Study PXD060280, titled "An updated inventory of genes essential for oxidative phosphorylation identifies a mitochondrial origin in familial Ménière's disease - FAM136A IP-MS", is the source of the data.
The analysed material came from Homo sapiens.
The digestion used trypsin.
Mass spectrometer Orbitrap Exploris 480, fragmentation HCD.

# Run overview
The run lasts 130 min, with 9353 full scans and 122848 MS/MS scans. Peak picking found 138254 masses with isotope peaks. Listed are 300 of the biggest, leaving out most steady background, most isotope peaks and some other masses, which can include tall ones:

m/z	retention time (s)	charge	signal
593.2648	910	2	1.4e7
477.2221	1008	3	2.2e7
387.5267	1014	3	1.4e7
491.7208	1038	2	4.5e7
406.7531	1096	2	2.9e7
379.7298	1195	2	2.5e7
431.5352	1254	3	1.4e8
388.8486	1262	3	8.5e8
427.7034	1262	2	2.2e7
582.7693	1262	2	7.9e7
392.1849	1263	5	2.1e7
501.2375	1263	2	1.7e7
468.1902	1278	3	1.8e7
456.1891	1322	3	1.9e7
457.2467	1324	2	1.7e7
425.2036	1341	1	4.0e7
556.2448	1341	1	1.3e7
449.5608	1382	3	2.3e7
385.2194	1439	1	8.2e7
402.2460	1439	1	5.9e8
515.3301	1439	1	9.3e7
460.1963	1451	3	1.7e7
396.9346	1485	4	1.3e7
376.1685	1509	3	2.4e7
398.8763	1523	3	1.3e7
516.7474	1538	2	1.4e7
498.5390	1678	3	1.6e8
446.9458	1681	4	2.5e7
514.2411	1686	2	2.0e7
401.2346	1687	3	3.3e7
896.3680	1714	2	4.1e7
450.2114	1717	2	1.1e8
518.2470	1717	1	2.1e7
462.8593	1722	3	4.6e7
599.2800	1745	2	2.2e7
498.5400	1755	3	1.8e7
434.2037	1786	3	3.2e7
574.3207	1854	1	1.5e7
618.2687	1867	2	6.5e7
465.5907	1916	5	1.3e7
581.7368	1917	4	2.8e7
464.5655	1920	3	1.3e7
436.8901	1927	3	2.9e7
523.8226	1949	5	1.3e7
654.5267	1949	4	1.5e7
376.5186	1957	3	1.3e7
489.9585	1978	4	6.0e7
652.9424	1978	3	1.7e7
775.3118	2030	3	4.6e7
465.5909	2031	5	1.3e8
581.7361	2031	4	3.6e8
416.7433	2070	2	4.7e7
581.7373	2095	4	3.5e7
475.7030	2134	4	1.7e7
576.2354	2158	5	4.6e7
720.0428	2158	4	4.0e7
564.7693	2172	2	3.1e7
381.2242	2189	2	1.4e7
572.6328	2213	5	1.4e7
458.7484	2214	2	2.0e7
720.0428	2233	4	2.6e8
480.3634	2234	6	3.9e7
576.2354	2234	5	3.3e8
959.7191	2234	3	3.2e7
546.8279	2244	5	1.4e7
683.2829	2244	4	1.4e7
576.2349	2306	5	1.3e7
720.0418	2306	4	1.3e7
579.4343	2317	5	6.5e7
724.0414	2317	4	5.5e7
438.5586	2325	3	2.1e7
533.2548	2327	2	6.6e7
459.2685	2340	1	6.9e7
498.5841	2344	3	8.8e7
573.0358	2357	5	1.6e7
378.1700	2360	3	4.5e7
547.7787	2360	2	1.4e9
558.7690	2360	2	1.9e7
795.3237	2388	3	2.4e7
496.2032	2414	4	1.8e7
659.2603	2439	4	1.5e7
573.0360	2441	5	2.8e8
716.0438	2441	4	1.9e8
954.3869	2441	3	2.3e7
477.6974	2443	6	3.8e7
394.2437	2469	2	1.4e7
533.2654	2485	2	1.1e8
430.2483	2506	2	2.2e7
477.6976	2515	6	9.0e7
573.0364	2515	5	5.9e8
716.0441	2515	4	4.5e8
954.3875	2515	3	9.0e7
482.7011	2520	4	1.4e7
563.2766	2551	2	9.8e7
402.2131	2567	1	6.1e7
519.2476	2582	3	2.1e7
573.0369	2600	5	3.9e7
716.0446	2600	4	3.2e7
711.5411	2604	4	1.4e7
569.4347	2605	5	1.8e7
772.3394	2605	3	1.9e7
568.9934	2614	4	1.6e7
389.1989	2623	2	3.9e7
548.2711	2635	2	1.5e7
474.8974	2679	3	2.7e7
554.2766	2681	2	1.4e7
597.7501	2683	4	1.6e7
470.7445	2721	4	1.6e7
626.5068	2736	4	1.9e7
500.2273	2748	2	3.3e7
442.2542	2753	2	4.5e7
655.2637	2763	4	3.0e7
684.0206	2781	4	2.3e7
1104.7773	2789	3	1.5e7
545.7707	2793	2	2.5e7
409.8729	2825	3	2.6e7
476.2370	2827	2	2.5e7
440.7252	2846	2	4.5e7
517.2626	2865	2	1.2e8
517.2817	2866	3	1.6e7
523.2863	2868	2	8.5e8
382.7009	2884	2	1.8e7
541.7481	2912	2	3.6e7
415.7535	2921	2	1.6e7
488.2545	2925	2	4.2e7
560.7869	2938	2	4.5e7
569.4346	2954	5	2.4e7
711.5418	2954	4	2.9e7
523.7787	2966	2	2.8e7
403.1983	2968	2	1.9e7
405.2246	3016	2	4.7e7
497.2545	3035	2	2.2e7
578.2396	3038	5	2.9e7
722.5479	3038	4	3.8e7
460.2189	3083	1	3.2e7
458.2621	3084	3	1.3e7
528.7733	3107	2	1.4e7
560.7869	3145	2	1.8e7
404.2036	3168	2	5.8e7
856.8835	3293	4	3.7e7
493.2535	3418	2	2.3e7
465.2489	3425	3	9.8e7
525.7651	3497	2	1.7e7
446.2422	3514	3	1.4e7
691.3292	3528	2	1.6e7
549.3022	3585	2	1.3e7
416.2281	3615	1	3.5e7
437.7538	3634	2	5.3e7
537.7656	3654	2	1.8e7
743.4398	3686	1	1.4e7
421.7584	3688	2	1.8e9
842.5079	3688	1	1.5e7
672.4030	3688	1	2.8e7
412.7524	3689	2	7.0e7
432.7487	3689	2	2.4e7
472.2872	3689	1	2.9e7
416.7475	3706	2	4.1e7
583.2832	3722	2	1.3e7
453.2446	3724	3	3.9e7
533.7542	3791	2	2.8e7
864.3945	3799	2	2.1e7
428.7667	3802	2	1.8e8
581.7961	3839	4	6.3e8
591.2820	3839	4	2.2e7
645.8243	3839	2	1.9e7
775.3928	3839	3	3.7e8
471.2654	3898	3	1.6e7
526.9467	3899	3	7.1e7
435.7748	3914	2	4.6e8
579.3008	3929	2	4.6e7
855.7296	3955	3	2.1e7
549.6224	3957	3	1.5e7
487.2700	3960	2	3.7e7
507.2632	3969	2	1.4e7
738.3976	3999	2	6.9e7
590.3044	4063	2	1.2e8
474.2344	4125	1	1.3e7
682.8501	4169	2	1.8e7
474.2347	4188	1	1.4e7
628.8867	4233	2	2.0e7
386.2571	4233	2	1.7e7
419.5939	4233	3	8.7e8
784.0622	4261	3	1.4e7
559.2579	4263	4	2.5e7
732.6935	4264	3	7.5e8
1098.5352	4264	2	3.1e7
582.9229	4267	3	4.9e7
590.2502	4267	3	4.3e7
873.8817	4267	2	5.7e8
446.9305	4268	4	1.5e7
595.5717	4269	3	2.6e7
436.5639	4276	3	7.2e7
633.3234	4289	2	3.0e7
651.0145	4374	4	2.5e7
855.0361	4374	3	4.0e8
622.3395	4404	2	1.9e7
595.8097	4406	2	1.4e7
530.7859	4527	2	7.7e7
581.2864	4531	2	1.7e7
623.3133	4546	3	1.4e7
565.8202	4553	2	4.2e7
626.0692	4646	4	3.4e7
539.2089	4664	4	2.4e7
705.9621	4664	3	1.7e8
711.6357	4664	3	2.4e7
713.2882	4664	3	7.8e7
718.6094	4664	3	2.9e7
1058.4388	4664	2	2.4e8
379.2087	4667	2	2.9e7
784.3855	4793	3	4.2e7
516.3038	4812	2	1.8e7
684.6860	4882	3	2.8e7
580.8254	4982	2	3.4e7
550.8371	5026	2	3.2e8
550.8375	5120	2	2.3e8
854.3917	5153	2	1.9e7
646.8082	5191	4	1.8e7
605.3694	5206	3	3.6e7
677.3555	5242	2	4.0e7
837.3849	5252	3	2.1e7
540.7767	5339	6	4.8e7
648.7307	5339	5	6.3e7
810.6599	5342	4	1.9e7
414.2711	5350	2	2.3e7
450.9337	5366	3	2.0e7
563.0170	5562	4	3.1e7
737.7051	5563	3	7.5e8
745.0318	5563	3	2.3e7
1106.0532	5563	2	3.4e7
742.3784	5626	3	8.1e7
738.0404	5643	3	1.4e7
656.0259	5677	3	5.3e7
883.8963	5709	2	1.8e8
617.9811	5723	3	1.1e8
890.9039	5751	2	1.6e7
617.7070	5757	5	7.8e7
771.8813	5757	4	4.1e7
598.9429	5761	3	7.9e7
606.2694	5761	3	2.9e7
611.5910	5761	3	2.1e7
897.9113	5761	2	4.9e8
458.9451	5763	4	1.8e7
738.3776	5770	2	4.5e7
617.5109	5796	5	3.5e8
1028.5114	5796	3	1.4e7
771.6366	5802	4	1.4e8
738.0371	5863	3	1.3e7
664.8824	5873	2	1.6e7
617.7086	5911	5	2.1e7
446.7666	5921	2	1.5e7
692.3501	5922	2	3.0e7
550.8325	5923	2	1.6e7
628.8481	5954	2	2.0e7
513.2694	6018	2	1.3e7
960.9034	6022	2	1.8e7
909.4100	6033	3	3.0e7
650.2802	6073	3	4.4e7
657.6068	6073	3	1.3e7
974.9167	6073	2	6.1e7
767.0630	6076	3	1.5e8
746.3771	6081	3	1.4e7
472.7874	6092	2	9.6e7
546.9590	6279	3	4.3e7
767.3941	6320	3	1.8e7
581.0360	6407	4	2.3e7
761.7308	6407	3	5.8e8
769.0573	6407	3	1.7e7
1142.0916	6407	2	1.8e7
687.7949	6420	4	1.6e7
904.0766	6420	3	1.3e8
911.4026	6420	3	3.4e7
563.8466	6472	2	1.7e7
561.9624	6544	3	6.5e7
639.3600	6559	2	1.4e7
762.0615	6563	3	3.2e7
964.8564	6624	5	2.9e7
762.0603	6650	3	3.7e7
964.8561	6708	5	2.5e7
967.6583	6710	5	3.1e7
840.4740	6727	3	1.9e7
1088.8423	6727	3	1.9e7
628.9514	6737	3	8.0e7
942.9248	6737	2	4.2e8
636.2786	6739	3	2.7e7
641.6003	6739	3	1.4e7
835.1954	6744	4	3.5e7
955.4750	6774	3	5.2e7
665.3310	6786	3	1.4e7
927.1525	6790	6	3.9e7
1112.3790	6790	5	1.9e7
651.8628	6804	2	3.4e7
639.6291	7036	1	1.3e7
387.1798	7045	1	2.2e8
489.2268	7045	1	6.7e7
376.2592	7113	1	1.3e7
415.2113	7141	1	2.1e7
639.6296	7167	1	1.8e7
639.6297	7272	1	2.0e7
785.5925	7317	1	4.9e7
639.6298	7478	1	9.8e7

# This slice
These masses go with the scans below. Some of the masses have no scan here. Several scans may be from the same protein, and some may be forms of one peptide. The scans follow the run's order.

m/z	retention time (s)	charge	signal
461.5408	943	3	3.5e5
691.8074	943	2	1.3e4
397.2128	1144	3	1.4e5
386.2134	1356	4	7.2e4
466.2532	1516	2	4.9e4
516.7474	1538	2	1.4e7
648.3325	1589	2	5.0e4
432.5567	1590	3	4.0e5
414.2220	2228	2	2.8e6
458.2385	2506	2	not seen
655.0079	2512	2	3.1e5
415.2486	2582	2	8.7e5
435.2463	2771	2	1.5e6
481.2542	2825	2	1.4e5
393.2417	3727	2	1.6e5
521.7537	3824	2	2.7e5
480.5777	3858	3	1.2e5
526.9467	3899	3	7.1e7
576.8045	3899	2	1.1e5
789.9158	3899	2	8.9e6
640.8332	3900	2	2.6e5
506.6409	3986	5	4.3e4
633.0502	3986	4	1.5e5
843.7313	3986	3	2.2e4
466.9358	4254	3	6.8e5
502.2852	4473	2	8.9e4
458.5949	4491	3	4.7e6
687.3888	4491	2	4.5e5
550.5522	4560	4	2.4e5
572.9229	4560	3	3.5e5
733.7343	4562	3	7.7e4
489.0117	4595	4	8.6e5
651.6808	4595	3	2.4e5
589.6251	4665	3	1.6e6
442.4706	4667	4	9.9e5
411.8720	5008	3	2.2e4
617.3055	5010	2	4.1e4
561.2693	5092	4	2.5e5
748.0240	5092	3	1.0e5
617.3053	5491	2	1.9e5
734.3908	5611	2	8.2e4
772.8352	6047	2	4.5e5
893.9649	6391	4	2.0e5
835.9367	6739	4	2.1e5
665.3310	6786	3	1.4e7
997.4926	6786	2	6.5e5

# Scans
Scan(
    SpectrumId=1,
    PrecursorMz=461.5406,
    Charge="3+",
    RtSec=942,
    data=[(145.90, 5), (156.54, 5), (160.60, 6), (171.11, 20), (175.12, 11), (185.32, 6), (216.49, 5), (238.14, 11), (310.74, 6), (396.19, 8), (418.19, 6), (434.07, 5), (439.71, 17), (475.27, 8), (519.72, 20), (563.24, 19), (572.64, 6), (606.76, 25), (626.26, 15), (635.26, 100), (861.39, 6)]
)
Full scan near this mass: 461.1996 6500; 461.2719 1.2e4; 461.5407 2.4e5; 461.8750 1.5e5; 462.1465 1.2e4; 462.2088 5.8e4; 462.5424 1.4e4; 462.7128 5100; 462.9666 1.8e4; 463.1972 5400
Peak assignments: 175.12 is y1, 475.27 is y4, 238.14 is y4^2, 396.19 is y8^2, 439.71 is y9^2, 519.72 is y10^2, 563.24 is y11^2, 606.76 is y12^2, 635.26 is y13^2, 171.11 is b2, 861.39 is y9-17, 626.26 is y13-18^2
Matches:
  LGSSC(cam)SGSGDSGRR: near certain, 99%

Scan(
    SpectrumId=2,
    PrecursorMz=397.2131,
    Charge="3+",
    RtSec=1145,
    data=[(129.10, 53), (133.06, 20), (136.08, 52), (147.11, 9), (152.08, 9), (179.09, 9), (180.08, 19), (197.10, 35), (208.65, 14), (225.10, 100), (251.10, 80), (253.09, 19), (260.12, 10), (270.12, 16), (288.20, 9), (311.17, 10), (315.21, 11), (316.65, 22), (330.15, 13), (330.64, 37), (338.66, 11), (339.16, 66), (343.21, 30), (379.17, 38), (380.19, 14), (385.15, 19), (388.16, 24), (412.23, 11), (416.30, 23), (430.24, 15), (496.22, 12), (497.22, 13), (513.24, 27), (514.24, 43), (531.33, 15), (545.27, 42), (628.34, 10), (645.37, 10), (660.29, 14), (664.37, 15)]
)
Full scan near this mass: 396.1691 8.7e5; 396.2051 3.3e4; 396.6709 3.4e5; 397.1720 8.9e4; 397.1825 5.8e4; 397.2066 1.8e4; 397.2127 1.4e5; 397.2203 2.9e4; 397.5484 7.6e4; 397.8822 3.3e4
Peak assignments: 147.11 is y1, 416.30 is y3, 208.65 is y3^2, 531.33 is y4, 645.37 is y5, 343.21 is b3, 430.24 is b4, 545.27 is b5, 129.10 is y1-18, 412.23 is b4-18, 315.21 is a3
Matches:
  RSVSDNDIRK: near certain, 99%

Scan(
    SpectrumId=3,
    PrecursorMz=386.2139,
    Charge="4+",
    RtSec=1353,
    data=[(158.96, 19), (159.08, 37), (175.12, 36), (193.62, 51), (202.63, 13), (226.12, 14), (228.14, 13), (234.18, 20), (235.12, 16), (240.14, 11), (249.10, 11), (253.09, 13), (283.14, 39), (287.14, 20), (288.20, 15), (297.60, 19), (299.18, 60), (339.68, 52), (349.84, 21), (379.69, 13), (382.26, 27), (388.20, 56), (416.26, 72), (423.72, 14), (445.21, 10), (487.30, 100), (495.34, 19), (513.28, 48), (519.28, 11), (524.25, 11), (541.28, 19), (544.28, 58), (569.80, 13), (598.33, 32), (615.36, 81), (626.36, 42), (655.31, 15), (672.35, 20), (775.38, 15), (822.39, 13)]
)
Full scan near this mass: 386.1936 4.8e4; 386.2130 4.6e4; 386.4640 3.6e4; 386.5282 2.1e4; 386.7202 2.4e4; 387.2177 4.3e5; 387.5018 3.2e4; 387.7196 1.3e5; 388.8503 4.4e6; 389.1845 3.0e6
Peak assignments: 202.63 is y3^2, 519.28 is y4, 822.39 is y7, 524.25 is y9^2, 349.84 is y9^3, 382.26 is b3, 495.34 is b4, 569.80 is b10^2, 193.62 is y3-18^2
Matches:
  RPKLPQTSDDEKK: very likely, 90%

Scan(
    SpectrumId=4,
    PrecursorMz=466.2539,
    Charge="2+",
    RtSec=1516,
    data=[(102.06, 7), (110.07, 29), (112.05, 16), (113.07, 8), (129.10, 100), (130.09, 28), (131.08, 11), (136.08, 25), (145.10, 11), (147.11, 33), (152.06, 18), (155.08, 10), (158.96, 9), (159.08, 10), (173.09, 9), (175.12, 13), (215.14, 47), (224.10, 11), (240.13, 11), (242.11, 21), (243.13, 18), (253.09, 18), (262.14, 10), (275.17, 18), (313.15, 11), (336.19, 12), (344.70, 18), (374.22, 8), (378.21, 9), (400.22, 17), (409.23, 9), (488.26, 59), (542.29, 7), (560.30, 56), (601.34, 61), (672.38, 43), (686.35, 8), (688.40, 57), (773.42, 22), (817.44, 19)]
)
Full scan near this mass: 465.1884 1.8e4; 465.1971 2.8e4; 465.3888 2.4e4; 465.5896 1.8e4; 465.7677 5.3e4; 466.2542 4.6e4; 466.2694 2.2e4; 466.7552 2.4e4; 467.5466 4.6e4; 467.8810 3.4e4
Peak assignments: 175.12 is y1, 374.22 is y3, 488.26 is y4, 601.34 is y5, 672.38 is y6, 773.42 is y7, 159.08 is b2, 378.21 is y7-18^2, 242.11 is b3-18, 313.15 is b4-18, 131.08 is a2, 400.22 is internal TAIN
Matches:
  ASTAINAQR: near certain, 99%

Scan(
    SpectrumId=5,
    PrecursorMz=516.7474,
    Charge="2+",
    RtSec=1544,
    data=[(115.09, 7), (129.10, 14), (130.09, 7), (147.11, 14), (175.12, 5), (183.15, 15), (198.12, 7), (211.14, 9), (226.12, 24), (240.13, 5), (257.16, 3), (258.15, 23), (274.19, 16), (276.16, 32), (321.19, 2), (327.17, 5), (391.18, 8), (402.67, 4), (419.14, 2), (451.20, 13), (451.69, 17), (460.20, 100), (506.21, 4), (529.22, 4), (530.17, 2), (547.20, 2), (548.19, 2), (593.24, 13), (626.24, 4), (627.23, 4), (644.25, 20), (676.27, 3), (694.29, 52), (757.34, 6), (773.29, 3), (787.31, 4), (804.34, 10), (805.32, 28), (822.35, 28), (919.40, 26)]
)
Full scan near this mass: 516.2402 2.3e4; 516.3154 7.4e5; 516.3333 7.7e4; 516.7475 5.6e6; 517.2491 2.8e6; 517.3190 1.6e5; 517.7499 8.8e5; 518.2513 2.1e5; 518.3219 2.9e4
Peak assignments: 147.11 is y1, 276.16 is y2, 391.18 is y3, 506.21 is y4, 593.24 is y5, 694.29 is y6, 822.35 is y7, 919.40 is y8, 460.20 is y8^2, 211.14 is b2, 757.34 is b7, 129.10 is y1-18, 130.09 is y1-17, 258.15 is y2-18, 804.34 is y7-18, 805.32 is y7-17, 402.67 is y7-18^2, 451.20 is y8-18^2, 451.69 is y8-17^2, 321.19 is b3-18, 183.15 is a2, 198.12 is internal PQ-28, 226.12 is internal PQ, 327.17 is internal PQT, 419.14 is internal TSDD, 529.22 is internal PQTSD, 644.25 is internal PQTSDD
Matches:
  LPQTSDDEK: near certain, 99%

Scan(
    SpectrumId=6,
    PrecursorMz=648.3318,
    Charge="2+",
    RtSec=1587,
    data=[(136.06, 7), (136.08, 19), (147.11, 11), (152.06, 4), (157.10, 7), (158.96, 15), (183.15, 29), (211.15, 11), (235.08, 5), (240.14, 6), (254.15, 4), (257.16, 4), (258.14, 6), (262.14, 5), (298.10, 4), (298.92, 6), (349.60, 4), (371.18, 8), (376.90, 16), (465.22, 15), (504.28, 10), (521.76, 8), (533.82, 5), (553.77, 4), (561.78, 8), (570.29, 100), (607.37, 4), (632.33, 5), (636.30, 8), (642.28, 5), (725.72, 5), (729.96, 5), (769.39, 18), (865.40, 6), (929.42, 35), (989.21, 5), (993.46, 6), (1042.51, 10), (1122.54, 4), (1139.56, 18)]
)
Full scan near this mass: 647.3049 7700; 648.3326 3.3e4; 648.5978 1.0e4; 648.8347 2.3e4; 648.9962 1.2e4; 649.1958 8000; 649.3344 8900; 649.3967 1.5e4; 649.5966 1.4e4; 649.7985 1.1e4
Peak assignments: 147.11 is y1, 504.28 is y4, 632.33 is y5, 769.39 is y6, 929.42 is y7, 465.22 is y7^2, 1042.51 is y8, 521.76 is y8^2, 1139.56 is y9, 570.29 is y9^2, 157.10 is b2, 254.15 is b3, 257.16 is y2-18, 258.14 is y2-17, 1122.54 is y9-17, 561.78 is y9-17^2, 183.15 is internal PI-28, 211.15 is internal PI, 298.10 is internal C(cam)H, 371.18 is internal PIC(cam), 636.30 is internal PIC(cam)HQ
Matches:
  GVPIC(cam)HQTQQK: near certain, 99%

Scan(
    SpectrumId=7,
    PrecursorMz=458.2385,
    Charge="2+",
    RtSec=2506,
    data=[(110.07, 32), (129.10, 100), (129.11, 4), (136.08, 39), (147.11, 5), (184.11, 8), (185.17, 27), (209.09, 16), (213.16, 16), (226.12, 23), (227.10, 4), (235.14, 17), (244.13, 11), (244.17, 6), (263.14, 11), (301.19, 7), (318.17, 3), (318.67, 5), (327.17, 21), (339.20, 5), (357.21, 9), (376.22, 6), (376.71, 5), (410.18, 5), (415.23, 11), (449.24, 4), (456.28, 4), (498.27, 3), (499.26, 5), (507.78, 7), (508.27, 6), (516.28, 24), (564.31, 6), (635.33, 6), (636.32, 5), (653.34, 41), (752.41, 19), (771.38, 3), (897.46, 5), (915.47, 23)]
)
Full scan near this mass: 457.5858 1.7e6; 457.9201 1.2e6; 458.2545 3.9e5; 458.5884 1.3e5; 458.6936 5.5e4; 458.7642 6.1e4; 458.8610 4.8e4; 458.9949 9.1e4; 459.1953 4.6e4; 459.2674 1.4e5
Peak assignments: 147.11 is y1, 244.17 is y2, 301.19 is y3, 415.23 is y4, 516.28 is y5, 653.34 is y6, 327.17 is y6^2, 752.41 is y7, 376.71 is y7^2, 263.14 is b2, 129.10 is y1-18, 498.27 is y5-18, 499.26 is y5-17, 635.33 is y6-18, 636.32 is y6-17, 318.17 is y6-18^2, 235.14 is a2, 449.24 is prec-18^2, 915.47 is prec, 410.18 is internal HTNG, 110.07 is imm. H, 136.08 is imm. Y
Matches:
  YVHTNGPK: near certain, 99%

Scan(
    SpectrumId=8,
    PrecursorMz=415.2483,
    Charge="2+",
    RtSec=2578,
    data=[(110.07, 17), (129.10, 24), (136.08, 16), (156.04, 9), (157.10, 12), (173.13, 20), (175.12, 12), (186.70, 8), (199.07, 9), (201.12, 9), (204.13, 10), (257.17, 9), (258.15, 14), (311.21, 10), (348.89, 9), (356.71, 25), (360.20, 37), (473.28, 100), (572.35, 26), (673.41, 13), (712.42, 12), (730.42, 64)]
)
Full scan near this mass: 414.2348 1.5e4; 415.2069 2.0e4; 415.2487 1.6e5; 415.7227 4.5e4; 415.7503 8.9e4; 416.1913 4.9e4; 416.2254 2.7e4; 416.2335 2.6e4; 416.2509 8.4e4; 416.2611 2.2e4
Peak assignments: 175.12 is y1, 360.20 is y3, 473.28 is y4, 572.35 is y5, 673.41 is y6, 730.42 is y7, 157.10 is b2, 258.15 is b3, 712.42 is y7-18, 356.71 is y7-18^2, 129.10 is a2
Matches:
  VGTVLGQR: near certain, 99%

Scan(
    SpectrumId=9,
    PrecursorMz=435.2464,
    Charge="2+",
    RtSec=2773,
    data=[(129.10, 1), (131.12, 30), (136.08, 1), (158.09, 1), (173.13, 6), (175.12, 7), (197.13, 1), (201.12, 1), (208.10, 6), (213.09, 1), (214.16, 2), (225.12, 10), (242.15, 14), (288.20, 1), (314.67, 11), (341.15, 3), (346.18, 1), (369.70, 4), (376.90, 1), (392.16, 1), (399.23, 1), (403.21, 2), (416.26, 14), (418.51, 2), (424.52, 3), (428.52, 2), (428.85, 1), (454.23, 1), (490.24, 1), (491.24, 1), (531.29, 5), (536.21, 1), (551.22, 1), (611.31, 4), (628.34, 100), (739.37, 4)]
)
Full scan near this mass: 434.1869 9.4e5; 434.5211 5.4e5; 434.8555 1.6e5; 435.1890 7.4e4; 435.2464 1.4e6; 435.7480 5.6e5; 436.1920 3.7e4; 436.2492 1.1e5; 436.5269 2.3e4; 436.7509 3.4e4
Peak assignments: 175.12 is y1, 288.20 is y2, 416.26 is y3, 531.29 is y4, 628.34 is y5, 314.67 is y5^2, 242.15 is b2, 454.23 is b4, 158.09 is y1-17, 399.23 is y3-17, 611.31 is y5-17, 739.37 is y6-17, 369.70 is y6-18^2, 225.12 is b2-17, 214.16 is a2, 213.09 is internal PD, 341.15 is internal QPD
Matches:
  LQPDQLR: near certain, 99%

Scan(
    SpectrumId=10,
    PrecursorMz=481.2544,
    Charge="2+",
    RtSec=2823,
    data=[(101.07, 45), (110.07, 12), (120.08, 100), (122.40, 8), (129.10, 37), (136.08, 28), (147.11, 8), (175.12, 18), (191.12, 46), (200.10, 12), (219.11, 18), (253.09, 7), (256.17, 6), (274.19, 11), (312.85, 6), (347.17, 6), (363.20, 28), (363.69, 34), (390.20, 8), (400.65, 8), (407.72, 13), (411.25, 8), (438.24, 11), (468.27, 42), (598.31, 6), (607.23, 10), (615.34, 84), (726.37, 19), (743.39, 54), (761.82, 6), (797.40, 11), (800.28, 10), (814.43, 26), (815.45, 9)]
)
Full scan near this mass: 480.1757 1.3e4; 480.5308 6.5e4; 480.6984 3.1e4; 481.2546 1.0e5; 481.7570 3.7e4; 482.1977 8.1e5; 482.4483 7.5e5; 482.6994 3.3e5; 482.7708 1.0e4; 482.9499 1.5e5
Peak assignments: 175.12 is y1, 274.19 is y2, 411.25 is y3, 468.27 is y4, 615.34 is y5, 743.39 is y6, 814.43 is y7, 407.72 is y7^2, 219.11 is b2, 347.17 is b3, 598.31 is y5-17, 726.37 is y6-17, 363.69 is y6-17^2, 797.40 is y7-17, 191.12 is a2, 200.10 is internal AQ, 101.07 is imm. Q, 110.07 is imm. H, 120.08 is imm. F
Matches:
  FAQFGHVR: near certain, 99%

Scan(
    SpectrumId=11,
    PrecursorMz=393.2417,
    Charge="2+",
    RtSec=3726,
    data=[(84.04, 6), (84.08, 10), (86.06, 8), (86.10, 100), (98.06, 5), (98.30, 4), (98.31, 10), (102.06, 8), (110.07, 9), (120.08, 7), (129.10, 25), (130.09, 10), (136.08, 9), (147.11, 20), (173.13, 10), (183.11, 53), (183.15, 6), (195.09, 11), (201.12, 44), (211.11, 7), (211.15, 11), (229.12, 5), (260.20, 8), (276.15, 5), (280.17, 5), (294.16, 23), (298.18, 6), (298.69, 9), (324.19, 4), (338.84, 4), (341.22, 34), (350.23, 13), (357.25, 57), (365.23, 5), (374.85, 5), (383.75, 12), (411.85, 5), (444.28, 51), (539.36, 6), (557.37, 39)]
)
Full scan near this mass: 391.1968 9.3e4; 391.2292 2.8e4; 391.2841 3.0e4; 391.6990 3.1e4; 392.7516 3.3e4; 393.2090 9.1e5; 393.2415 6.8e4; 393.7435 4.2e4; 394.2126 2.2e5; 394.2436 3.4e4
Peak assignments: 147.11 is y1, 260.20 is y2, 357.25 is y3, 444.28 is y4, 557.37 is y5, 229.12 is b2, 129.10 is y1-18, 130.09 is y1-17, 539.36 is y5-18, 211.11 is b2-18, 324.19 is b3-18, 102.06 is a1, 201.12 is a2, 183.15 is internal PL-28, 211.15 is internal PL, 280.17 is internal LSP-18, 298.18 is internal LSP, 84.04 is imm. E-18, 84.08 is imm. K-17, 86.10 is imm. L/I
Matches:
  EVLSPLK: very likely, 90%

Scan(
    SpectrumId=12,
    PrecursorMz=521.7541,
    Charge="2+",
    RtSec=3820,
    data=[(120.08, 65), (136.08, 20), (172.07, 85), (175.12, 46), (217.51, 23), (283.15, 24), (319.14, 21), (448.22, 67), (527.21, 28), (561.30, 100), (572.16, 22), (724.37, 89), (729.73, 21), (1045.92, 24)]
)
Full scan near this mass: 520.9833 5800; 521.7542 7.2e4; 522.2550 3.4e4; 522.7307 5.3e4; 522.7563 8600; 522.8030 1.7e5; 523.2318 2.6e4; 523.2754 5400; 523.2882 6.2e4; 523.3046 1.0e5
Peak assignments: 175.12 is y1, 448.22 is y4, 561.30 is y5, 724.37 is y6, 172.07 is b2, 319.14 is b3, 120.08 is imm. F, 136.08 is imm. Y
Matches:
  GNFYITGDR: near certain, 99%

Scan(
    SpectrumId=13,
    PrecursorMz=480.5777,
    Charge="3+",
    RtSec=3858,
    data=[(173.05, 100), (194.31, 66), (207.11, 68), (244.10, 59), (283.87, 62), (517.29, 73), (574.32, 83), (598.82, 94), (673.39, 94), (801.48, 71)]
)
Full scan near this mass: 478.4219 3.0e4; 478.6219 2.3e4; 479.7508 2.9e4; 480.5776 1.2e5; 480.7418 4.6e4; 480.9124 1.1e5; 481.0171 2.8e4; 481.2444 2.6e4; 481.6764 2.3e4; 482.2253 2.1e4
Peak assignments: 574.32 is y5, 673.39 is y6, 801.48 is y7, 517.29 is y9^2, 598.82 is y10^2, 173.05 is b2, 244.10 is b3
Matches:
  DGAYMTKVDLQAK: near certain, 99%

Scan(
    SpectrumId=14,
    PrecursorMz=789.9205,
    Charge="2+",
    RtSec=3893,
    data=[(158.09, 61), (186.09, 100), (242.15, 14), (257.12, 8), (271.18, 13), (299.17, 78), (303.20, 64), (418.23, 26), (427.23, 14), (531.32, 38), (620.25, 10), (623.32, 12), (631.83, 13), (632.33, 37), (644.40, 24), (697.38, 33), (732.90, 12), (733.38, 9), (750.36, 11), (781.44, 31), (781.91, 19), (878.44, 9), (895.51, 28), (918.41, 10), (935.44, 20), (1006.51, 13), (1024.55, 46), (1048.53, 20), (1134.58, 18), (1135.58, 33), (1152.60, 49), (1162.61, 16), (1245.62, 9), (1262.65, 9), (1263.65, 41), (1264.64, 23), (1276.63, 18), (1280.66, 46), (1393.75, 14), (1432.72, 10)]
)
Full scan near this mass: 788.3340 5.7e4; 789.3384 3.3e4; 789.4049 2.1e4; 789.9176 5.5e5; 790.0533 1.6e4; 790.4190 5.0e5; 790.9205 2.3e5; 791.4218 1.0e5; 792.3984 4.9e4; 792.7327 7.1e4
Peak assignments: 303.20 is y3, 418.23 is y4, 531.32 is y5, 644.40 is y6, 895.51 is y8, 1024.55 is y9, 1152.60 is y10, 1280.66 is y11, 1393.75 is y12, 697.38 is y12^2, 732.90 is y13^2, 186.09 is b2, 299.17 is b3, 427.23 is b4, 935.44 is b8, 1048.53 is b9, 1276.63 is b11, 1432.72 is b13, 1134.58 is y10-18, 1135.58 is y10-17, 1262.65 is y11-18, 1263.65 is y11-17, 631.83 is y11-18^2, 632.33 is y11-17^2, 918.41 is b8-17, 158.09 is a2, 271.18 is a3, 242.15 is internal LQ, 257.12 is internal QQ
Matches:
  NALQQENHIIDGVK: near certain, 99%

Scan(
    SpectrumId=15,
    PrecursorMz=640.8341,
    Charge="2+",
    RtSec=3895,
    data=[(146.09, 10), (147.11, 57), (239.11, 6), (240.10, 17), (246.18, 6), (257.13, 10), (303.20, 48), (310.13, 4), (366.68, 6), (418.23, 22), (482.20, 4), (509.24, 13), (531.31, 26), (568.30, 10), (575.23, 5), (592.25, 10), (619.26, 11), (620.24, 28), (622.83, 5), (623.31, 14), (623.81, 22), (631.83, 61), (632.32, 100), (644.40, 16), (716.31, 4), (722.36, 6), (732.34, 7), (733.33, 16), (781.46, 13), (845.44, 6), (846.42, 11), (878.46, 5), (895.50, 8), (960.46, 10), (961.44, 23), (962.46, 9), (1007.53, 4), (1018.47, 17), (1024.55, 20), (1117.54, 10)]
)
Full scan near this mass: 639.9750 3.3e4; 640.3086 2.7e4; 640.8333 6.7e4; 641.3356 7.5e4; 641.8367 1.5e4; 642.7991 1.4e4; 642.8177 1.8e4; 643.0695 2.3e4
Against scan 14, this peptide measures about 298.17 Da lighter. The two peak together, so the shorter may have broken off the longer in the ion source. The peaks in common include scan 14's y3, y4, y5, y6, y8 and y9.
Peak assignments: 147.11 is y1, 246.18 is y2, 303.20 is y3, 418.23 is y4, 531.31 is y5, 644.40 is y6, 781.46 is y7, 895.50 is y8, 1024.55 is y9, 257.13 is b2, 878.46 is y8-17, 1007.53 is y9-17, 568.30 is y10-17^2, 239.11 is b2-18, 240.10 is b2-17, 482.20 is b4-18, 619.26 is b5-18, 620.24 is b5-17, 310.13 is b5-18^2, 732.34 is b6-18, 733.33 is b6-17, 366.68 is b6-18^2, 845.44 is b7-18, 846.42 is b7-17, 960.46 is b8-18, 961.44 is b8-17, 1018.47 is b9-17, 509.24 is b9-18^2, 1117.54 is b10-17, 631.83 is prec-18^2, 632.32 is prec-17^2
Matches:
  QQENHIIDGVK: near certain, 99%

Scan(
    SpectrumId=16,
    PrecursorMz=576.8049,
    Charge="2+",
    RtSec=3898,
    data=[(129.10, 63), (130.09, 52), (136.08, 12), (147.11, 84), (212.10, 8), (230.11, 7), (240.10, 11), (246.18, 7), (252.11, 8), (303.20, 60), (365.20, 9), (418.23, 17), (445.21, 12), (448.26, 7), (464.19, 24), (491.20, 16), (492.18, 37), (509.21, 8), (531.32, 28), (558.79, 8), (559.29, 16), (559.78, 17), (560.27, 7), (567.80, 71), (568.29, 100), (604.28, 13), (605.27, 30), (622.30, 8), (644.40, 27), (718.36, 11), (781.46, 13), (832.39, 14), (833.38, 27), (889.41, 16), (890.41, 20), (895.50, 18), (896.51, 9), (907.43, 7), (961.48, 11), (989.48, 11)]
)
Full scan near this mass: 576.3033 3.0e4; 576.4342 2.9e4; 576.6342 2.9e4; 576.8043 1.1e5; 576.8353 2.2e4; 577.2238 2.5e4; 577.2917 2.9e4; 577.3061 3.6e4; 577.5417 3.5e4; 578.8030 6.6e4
Compared with scan 15, the neutral mass is about 128.06 Da lighter. The two peak together, so the shorter may have broken off the longer in the ion source. Shared peaks include scan 15's y1, y2, y3, y4, y5, y6, y7 and y8.
Peak assignments: 147.11 is y1, 246.18 is y2, 303.20 is y3, 418.23 is y4, 531.32 is y5, 644.40 is y6, 781.46 is y7, 895.50 is y8, 448.26 is y8^2, 509.21 is b4, 622.30 is b5, 907.43 is b8, 129.10 is y1-18, 130.09 is y1-17, 240.10 is b2-18, 491.20 is b4-18, 492.18 is b4-17, 604.28 is b5-18, 605.27 is b5-17, 718.36 is b6-17, 832.39 is b7-18, 833.38 is b7-17, 889.41 is b8-18, 890.41 is b8-17, 445.21 is b8-18^2, 989.48 is b9-17, 230.11 is a2, 567.80 is prec-18^2, 568.29 is prec-17^2, 252.11 is internal NH, 365.20 is internal NHI
Matches:
  QENHIIDGVK: near certain, 99%

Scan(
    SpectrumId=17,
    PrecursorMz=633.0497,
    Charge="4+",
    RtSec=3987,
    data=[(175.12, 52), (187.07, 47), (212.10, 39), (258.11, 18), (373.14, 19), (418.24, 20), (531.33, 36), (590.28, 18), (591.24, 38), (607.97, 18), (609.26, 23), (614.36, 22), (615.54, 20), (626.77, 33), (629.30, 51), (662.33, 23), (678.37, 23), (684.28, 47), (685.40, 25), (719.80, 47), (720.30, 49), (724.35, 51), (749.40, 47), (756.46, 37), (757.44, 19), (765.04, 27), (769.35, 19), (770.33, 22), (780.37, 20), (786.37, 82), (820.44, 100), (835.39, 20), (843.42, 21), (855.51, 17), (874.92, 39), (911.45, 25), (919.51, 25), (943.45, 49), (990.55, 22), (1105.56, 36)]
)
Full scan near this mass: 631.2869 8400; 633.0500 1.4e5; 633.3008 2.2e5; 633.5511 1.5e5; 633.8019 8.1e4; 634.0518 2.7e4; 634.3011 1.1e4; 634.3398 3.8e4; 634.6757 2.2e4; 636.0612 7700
Peak assignments: 175.12 is y1, 418.24 is y3, 531.33 is y4, 678.37 is y5, 749.40 is y6, 820.44 is y7, 919.51 is y8, 990.55 is y9, 1105.56 is y10, 874.92 is y15^2, 943.45 is y16^2, 629.30 is y16^3, 662.33 is y17^3, 724.35 is y19^3, 786.37 is y21^3, 770.33 is b14^2, 614.36 is y5-64, 685.40 is y6-64, 855.51 is y8-64, 911.45 is y16-64^2, 212.10 is b3-18, 187.07 is internal GE, 258.11 is internal GEA, 373.14 is internal GEAD
Matches:
  ATGEADVHFETHEDAVAAM(ox)LKDR: near certain, 99%

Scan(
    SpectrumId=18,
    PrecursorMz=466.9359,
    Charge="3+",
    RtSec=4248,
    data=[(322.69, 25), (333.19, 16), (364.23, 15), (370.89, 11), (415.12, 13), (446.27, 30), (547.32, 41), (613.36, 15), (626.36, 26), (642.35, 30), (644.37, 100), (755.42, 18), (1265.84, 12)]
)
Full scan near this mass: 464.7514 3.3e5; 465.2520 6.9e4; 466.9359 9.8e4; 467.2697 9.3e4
Peak assignments: 333.19 is y3, 446.27 is y4, 547.32 is y5, 644.37 is y6, 322.69 is y6^2, 642.35 is b6, 755.42 is b7, 626.36 is y6-18
Matches:
  LSTKDPLPTIASR: very likely, 90%

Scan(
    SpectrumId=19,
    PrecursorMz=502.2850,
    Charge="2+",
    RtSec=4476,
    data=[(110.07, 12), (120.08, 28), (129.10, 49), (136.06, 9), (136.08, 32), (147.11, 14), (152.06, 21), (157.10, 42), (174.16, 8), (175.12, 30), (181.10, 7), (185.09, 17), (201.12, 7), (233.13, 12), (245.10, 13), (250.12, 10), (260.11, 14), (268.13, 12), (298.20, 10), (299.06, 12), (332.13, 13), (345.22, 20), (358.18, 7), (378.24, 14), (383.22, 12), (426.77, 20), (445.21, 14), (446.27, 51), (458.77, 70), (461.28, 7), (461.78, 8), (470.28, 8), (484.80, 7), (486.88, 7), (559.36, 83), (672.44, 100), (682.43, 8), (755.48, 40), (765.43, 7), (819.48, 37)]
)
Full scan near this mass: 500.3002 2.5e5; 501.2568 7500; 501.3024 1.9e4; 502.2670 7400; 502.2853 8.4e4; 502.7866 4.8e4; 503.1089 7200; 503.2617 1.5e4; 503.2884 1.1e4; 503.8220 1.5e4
Peak assignments: 175.12 is y1, 345.22 is y3, 446.27 is y4, 559.36 is y5, 672.44 is y6, 819.48 is y7, 458.77 is y8^2, 185.09 is b2, 332.13 is b3, 445.21 is b4, 755.48 is y7-64, 426.77 is y8-64^2, 268.13 is b3-64, 157.10 is a2, 470.28 is prec-64^2, 245.10 is internal PM(ox)
Matches:
  SPM(ox)LITGIR: near certain, 99%

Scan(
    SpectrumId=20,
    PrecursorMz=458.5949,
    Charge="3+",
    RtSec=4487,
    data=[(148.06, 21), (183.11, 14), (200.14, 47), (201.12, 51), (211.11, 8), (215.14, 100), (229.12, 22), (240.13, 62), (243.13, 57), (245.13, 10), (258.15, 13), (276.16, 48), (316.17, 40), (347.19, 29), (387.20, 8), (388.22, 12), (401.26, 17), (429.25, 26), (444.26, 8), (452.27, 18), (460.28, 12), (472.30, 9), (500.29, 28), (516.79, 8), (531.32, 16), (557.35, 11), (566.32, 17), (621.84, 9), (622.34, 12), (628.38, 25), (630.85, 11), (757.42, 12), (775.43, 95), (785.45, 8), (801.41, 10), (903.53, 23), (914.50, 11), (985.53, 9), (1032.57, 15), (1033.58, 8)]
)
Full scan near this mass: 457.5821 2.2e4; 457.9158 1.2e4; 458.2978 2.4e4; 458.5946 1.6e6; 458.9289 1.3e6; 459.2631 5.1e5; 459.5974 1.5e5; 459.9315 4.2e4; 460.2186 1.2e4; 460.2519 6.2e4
Peak assignments: 148.06 is y1, 276.16 is y2, 347.19 is y3, 460.28 is y4, 531.32 is y5, 775.43 is y7, 388.22 is y7^2, 903.53 is y8, 452.27 is y8^2, 1032.57 is y9, 516.79 is y9^2, 566.32 is y10^2, 630.85 is y11^2, 243.13 is b2, 914.50 is b8, 258.15 is y2-18, 757.42 is y7-18, 621.84 is y11-18^2, 215.14 is a2, 200.14 is internal AK, 201.12 is internal EV-28, 211.11 is internal EV-18, 229.12 is internal EV, 245.13 is internal PF, 316.17 is internal PFA, 429.25 is internal PFAI, 444.26 is internal KPFA, 500.29 is internal PFAIA, 628.38 is internal PFAIAK, 622.34 is y11-18^2 iso1
Matches:
  IEVEKPFAIAKE: near certain, 99%

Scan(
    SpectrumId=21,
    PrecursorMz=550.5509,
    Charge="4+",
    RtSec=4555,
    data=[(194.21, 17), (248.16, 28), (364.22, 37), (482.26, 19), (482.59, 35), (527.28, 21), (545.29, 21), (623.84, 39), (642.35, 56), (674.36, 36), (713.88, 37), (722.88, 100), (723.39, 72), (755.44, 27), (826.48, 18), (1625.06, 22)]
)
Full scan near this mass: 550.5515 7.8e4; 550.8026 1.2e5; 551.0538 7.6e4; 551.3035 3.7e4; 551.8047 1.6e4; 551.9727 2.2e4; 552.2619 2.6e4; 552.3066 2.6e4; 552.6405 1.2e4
Relative to scan 18, the neutral mass is about 800.39 Da heavier. The peaks in common include scan 18's b6 and b7. Shifted by that mass, divided by the ion's charge: that scan's y6^2 to 722.88 (y13^2 here).
Peak assignments: 248.16 is y2, 623.84 is y11^2, 674.36 is y12^2, 722.88 is y13^2, 482.26 is y13^3, 545.29 is b5, 642.35 is b6, 755.44 is b7, 713.88 is y13-18^2, 527.28 is b5-18
Matches:
  LSTKDPLPTIASREEIEATK: very likely, 90%

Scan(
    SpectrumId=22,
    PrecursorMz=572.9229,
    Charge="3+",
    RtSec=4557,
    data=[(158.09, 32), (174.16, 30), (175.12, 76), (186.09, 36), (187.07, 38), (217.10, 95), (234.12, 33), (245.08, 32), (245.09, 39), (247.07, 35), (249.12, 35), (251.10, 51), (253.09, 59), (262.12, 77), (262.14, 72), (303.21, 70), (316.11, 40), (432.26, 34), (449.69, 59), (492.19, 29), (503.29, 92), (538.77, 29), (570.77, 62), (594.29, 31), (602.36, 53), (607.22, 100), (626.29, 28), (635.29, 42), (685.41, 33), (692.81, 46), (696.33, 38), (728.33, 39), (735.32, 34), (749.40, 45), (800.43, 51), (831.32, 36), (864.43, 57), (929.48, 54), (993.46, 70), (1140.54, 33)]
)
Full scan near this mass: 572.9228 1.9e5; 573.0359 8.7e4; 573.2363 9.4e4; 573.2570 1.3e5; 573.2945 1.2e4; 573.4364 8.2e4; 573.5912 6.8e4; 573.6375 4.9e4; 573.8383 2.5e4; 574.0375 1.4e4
Peak assignments: 175.12 is y1, 303.21 is y2, 432.26 is y3, 503.29 is y4, 602.36 is y5, 749.40 is y6, 864.43 is y7, 993.46 is y8, 1140.54 is y9, 570.77 is y9^2, 635.29 is y10^2, 692.81 is y11^2, 728.33 is y12^2, 262.12 is b2, 158.09 is y1-17, 800.43 is y7-64, 538.77 is y9-64^2, 626.29 is y10-18^2, 696.33 is y12-64^2, 245.09 is b2-17, 234.12 is a2, 186.09 is internal NA, 187.07 is internal AD, 316.11 is internal ADE
Matches:
  FNADEFEDM(ox)VAEKR: near certain, 99%

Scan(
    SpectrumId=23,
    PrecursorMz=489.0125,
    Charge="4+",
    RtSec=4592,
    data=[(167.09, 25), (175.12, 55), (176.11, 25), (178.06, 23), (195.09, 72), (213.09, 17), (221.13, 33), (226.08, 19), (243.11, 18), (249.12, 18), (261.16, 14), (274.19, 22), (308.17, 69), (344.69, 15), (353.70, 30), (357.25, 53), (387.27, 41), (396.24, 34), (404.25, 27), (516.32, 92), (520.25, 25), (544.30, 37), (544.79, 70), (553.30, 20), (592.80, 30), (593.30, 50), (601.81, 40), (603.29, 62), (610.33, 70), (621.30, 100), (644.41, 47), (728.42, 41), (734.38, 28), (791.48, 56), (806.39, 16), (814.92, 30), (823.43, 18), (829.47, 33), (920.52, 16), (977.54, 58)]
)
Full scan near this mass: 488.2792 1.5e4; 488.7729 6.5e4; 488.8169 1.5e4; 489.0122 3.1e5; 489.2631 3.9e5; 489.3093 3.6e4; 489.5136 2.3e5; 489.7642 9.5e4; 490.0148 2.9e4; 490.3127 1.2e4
Peak assignments: 175.12 is y1, 274.19 is y2, 387.27 is y3, 516.32 is y4, 644.41 is y5, 791.48 is y6, 396.24 is y6^2, 920.52 is y7, 977.54 is y8, 553.30 is y9^2, 610.33 is y10^2, 823.43 is y14^2, 308.17 is b3, 520.25 is b5, 621.30 is b6, 734.38 is b7, 544.30 is y9-18^2, 544.79 is y9-17^2, 601.81 is y10-17^2, 814.92 is y14-17^2, 603.29 is b6-18, 593.30 is a6, 167.09 is internal GH-28, 195.09 is internal GH, 213.09 is internal PD, 243.11 is internal NQ
Matches:
  LGHPDTLNQGEFKELVR: near certain, 99%

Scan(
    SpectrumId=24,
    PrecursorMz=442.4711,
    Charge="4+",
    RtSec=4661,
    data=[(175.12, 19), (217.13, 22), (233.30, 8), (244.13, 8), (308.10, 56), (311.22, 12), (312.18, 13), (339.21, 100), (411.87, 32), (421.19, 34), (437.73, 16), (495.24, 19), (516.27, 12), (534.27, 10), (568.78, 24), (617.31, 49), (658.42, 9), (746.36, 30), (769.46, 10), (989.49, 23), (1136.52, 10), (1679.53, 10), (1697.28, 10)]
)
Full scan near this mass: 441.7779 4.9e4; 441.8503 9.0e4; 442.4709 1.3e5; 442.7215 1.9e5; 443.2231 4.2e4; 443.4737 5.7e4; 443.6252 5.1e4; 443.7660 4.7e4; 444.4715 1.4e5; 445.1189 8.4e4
Peak assignments: 175.12 is y1, 312.18 is y2, 516.27 is y4, 617.31 is y5, 746.36 is y6, 437.73 is y7^2, 989.49 is y8, 495.24 is y8^2, 568.78 is y9^2, 411.87 is y10^3, 308.10 is b2, 421.19 is b3, 534.27 is b4, 244.13 is internal DK
Matches:
  RC(triox)ILPFDKETGFHR: very likely, 85%

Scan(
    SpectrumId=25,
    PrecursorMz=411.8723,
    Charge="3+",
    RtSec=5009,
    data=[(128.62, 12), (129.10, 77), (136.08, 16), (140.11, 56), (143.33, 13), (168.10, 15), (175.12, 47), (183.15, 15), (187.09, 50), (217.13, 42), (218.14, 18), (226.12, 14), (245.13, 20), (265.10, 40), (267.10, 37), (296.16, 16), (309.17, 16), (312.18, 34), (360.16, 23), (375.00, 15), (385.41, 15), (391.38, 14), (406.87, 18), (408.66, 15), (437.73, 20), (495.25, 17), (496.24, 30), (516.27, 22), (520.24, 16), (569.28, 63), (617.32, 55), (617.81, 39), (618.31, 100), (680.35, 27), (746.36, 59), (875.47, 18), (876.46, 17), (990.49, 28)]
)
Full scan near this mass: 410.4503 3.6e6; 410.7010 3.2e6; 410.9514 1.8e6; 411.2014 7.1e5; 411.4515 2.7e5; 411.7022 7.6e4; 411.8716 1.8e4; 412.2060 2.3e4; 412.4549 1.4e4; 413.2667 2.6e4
Relative to scan 24, this peptide measures about 533.26 Da lighter. Recurring here: that scan's y1, y2, y4, y5, y6, y7^2 and y8^2.
Peak assignments: 175.12 is y1, 312.18 is y2, 516.27 is y4, 617.32 is y5, 309.17 is y5^2, 746.36 is y6, 437.73 is y7^2, 495.25 is y8^2, 245.13 is b2, 360.16 is b3, 217.13 is a2, 520.24 is internal FDKE
Matches:
  PFDKETGFHR: near certain, 99%

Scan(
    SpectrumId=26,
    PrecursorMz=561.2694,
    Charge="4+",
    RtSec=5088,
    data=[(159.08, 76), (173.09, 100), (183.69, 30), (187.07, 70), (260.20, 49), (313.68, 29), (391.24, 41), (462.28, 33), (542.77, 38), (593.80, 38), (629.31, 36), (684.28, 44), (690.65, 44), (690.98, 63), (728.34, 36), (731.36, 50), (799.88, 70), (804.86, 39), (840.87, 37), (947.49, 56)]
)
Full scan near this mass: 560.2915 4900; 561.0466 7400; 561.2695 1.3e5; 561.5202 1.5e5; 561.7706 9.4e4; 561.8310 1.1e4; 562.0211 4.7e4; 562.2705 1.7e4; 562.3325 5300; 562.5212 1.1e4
Compared with scan 17, this peptide measures about 287.12 Da lighter. Shifted by that mass, divided by the ion's charge: that scan's y5 to 391.24 (y3 here), y6 to 462.28 (y4 here), y15^2 to 731.36 (y13^2 here), y16^2 to 799.88 (y14^2 here), y21^3 to 690.65 (y19^3 here).
Peak assignments: 260.20 is y2, 391.24 is y3, 462.28 is y4, 947.49 is y9, 542.77 is y10^2, 731.36 is y13^2, 799.88 is y14^2, 690.65 is y19^3, 173.09 is b2, 159.08 is internal TG, 187.07 is internal GE, 690.98 is y19^3 iso1
Matches:
  ATGEADVHFETHEDAVAAMLK: very likely, 90%

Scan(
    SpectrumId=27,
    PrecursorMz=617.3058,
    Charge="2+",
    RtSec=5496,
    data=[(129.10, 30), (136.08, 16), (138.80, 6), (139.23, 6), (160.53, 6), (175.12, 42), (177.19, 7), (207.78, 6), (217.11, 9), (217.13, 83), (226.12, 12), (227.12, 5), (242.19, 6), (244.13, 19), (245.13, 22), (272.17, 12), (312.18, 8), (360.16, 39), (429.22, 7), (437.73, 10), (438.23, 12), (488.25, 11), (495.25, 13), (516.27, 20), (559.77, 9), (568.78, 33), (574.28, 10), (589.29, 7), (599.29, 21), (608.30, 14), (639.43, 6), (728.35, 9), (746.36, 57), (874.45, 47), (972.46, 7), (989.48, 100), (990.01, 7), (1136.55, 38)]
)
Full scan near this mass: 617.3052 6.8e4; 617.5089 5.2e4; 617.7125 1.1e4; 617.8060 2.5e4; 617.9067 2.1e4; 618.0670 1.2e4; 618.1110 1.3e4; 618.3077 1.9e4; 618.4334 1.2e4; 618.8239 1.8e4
The same neutral mass as scan 25, in a different charge state, but 8 min later. Shared peaks include that scan's b2, b3, y1, y2, y4, y6, y7^2 and y8^2.
Peak assignments: 175.12 is y1, 312.18 is y2, 516.27 is y4, 746.36 is y6, 874.45 is y7, 437.73 is y7^2, 989.48 is y8, 495.25 is y8^2, 1136.55 is y9, 568.78 is y9^2, 245.13 is b2, 360.16 is b3, 488.25 is b4, 728.35 is y6-18, 429.22 is y7-17^2, 972.46 is y8-17, 227.12 is b2-18, 599.29 is b5-18, 217.13 is a2, 608.30 is prec-18^2, 244.13 is internal DK
Matches:
  PFDKETGFHR: near certain, 99%

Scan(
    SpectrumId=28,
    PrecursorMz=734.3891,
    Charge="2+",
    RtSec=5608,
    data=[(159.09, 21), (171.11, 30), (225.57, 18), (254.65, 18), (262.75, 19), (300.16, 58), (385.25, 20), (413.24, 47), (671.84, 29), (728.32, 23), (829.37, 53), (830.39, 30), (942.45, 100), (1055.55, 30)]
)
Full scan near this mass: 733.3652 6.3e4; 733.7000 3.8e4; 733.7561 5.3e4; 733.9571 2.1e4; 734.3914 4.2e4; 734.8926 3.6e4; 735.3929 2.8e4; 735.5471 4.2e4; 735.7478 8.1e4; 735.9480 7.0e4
Peak assignments: 728.32 is y6, 829.37 is y7, 942.45 is y8, 1055.55 is y9, 171.11 is b2, 300.16 is b3, 413.24 is b4, 385.25 is a4
Matches:
  LGELILTSESSRY: near certain, 99%

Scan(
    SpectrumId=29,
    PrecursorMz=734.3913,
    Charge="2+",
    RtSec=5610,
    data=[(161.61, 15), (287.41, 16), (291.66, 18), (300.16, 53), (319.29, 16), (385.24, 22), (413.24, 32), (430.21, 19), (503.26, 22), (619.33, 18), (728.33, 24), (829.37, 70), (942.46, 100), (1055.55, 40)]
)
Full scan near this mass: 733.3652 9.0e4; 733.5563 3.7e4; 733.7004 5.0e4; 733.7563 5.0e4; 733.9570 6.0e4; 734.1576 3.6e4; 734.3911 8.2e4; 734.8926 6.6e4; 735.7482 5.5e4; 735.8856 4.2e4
Same precursor as scan 28 and at about the same time. Shared peaks include that scan's b3, b4, y6, y7, y8 and y9.
Peak assignments: 728.33 is y6, 829.37 is y7, 942.46 is y8, 1055.55 is y9, 300.16 is b3, 413.24 is b4, 385.24 is a4
Matches:
  LGELILTSESSRY: very likely, 90%

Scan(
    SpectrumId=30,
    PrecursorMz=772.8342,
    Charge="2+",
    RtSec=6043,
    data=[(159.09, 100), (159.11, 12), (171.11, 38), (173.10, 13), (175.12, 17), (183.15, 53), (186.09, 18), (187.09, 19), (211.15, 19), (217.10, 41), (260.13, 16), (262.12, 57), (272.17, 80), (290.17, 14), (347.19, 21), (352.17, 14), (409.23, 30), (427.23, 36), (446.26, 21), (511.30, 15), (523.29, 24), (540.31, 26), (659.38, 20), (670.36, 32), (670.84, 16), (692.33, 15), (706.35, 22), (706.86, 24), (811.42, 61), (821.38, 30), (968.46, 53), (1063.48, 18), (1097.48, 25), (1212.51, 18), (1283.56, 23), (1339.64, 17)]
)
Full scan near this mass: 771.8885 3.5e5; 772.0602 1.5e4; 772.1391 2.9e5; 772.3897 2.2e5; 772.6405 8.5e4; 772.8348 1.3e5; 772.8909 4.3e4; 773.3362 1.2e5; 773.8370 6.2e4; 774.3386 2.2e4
Relative to scan 22, the neutral mass is about 172.09 Da lighter. Recurring here: that scan's b2. Moved by the same mass: that scan's y7 to 692.33 (y6 here), y8 to 821.38 (y7 here).
Peak assignments: 347.19 is y3, 446.26 is y4, 692.33 is y6, 821.38 is y7, 1097.48 is y9, 1212.51 is y10, 1283.56 is y11, 262.12 is b2
Matches:
  FNADEFEDMVAEK: near certain, 99%

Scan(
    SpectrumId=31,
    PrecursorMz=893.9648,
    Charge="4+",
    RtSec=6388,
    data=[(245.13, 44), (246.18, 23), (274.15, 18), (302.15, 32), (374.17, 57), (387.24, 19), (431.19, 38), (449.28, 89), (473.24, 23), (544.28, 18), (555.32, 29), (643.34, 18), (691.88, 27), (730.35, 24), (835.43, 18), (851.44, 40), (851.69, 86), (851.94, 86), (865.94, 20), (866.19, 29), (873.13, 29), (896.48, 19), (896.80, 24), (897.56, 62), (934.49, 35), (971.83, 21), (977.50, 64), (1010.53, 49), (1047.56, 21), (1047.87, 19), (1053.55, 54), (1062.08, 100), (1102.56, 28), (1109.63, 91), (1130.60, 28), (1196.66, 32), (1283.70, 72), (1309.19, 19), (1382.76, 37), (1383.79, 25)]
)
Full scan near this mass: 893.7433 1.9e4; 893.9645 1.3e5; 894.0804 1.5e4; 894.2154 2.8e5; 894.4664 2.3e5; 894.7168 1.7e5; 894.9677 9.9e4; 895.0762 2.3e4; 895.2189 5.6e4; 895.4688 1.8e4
Peak assignments: 246.18 is y2, 897.56 is y8, 449.28 is y8^2, 1109.63 is y10, 555.32 is y10^2, 1196.66 is y11, 1283.70 is y12, 1382.76 is y13, 691.88 is y13^2, 1062.08 is y21^2, 1130.60 is y22^2, 934.49 is y27^3, 977.50 is y28^3, 1010.53 is y29^3, 1053.55 is y30^3, 1102.56 is y31^3, 851.44 is y32^4, 544.28 is b5, 643.34 is b6, 245.13 is internal PF, 302.15 is internal GPF, 374.17 is internal PFE, 431.19 is internal GPFE, 473.24 is internal PFEV, 851.69 is y32^4 iso1, 851.94 is y32^4 iso2
Matches:
  IGPFEVENALNEHPSVAESAVVSSPDPIRGEVVK: very likely, 90%

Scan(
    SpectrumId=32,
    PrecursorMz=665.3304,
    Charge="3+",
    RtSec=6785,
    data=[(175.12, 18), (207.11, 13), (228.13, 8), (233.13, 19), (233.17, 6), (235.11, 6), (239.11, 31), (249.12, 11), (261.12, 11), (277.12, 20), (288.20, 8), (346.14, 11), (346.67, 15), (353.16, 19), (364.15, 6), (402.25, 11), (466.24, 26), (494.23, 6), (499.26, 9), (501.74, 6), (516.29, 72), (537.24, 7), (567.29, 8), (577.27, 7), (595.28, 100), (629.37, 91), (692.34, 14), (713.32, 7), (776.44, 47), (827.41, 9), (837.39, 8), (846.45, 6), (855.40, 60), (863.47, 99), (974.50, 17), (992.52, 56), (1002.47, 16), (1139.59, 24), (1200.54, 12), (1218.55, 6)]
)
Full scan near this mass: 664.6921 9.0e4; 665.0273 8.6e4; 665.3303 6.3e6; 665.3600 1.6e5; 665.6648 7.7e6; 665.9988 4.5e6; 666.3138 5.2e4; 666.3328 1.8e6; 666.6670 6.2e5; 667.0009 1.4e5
Peak assignments: 175.12 is y1, 288.20 is y2, 402.25 is y3, 516.29 is y4, 629.37 is y5, 776.44 is y6, 863.47 is y7, 992.52 is y8, 1139.59 is y9, 239.11 is b2, 353.16 is b3, 466.24 is b4, 595.28 is b5, 692.34 is b6, 346.67 is b6^2, 855.40 is b7, 1002.47 is b8, 501.74 is b8^2, 1218.55 is b10, 499.26 is y4-17, 846.45 is y7-17, 974.50 is y8-18, 577.27 is b5-18, 837.39 is b7-18, 1200.54 is b10-18, 567.29 is a5, 827.41 is a7, 207.11 is internal SF-28, 228.13 is internal NL, 233.13 is internal PY-28, 235.11 is internal SF, 249.12 is internal FE-28, 261.12 is internal PY, 277.12 is internal FE, 346.14 is internal FES-18, 364.15 is internal FES, 494.23 is internal HNLE, 537.24 is internal EPYF
Matches:
  THNLEPYFESFINNLR: near certain, 98%

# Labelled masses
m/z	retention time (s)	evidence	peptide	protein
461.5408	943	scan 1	LGSSC(cam)SGSGDSGRR	FLG2
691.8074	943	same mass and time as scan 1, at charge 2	LGSSC(cam)SGSGDSGRR	FLG2
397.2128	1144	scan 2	RSVSDNDIRK	VCP
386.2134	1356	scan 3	RPKLPQTSDDEKK	SLIRP
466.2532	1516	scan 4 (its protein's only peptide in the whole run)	ASTAINAQR	RPUSD4 (rests on one peptide)
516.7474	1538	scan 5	LPQTSDDEK	SLIRP
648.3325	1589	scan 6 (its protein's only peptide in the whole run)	GVPIC(cam)HQTQQK	LORICRIN (rests on one peptide)
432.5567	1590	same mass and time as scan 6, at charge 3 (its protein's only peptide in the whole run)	GVPIC(cam)HQTQQK	LORICRIN (rests on one peptide)
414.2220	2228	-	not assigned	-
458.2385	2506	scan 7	YVHTNGPK	DHX30
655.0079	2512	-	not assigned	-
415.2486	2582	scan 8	VGTVLGQR	RPUSD3
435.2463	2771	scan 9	LQPDQLR	MRPL37
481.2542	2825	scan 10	FAQFGHVR	SLIRP
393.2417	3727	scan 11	EVLSPLK	POF1B
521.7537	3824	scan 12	GNFYITGDR	ACSM3
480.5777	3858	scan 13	DGAYMTKVDLQAK	KRT1 (or a close relative)
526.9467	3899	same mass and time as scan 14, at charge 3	NALQQENHIIDGVK	SLIRP
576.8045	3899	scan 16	QENHIIDGVK	SLIRP
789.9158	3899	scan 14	NALQQENHIIDGVK	SLIRP
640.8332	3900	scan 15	QQENHIIDGVK	SLIRP
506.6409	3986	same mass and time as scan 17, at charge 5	ATGEADVHFETHEDAVAAM(ox)LKDR	GRSF1
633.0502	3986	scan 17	ATGEADVHFETHEDAVAAM(ox)LKDR	GRSF1
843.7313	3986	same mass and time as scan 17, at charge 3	ATGEADVHFETHEDAVAAM(ox)LKDR	GRSF1
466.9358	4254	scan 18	LSTKDPLPTIASR	MRPL37
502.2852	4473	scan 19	SPM(ox)LITGIR	TRUB2
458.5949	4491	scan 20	IEVEKPFAIAKE	PPIB
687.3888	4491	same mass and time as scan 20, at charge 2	IEVEKPFAIAKE	PPIB
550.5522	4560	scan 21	LSTKDPLPTIASREEIEATK	MRPL37
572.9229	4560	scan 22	FNADEFEDM(ox)VAEKR	RPL10
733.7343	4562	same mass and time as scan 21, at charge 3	LSTKDPLPTIASREEIEATK	MRPL37
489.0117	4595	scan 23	LGHPDTLNQGEFKELVR	S100A9
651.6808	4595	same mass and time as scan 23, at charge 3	LGHPDTLNQGEFKELVR	S100A9
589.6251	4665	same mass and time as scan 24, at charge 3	RC(triox)ILPFDKETGFHR	SLIRP
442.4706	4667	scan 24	RC(triox)ILPFDKETGFHR	SLIRP
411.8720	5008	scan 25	PFDKETGFHR	SLIRP
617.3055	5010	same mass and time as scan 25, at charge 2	PFDKETGFHR	SLIRP
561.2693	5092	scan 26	ATGEADVHFETHEDAVAAMLK	GRSF1
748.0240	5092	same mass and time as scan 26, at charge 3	ATGEADVHFETHEDAVAAMLK	GRSF1
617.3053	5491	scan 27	PFDKETGFHR	SLIRP
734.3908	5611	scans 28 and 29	LGELILTSESSRY	MRPL58
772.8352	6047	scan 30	FNADEFEDMVAEK	RPL10
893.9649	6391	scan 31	IGPFEVENALNEHPSVAESAVVSSPDPIRGEVVK	ACSM3
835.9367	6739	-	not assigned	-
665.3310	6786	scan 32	THNLEPYFESFINNLR	KRT1 (or a close relative)
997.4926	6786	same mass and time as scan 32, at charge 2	THNLEPYFESFINNLR	KRT1 (or a close relative)

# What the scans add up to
- Scans 3, 5, 10, 14, 15, 16, 24, 25 and 27: 8 peptides of SRA stem-loop-interacting RNA-binding protein, mitochondrial (SLIRP, Q9GZT3). These scans cover residues 39-60, 75-88 and 95-107 of its 109 residues.
- Scans 9, 18 and 21: 3 peptides of Large ribosomal subunit protein mL37 (MRPL37, Q9BZE1). These scans cover residues 230-249 and 304-310 of its 423 residues.
- Scans 12 and 31: 2 peptides of Acyl-coenzyme A synthetase ACSM3, mitochondrial (ACSM3, Q53FZ2). These scans cover residues 454-462 and 488-521 of its 586 residues.
- Scans 13 and 32: 2 peptides of Keratin, type II cytoskeletal 1 (KRT1, P04264). These scans cover residues 224-239 and 292-304 of its 644 residues.
- Scans 17 and 26: 2 peptides of G-rich sequence factor 1 (GRSF1, Q12849). These scans cover residues 439-461 of its 480 residues.
- Scans 22 and 30: 2 peptides of Large ribosomal subunit protein uL16 (RPL10, P27635). These scans cover residues 176-189 of its 214 residues.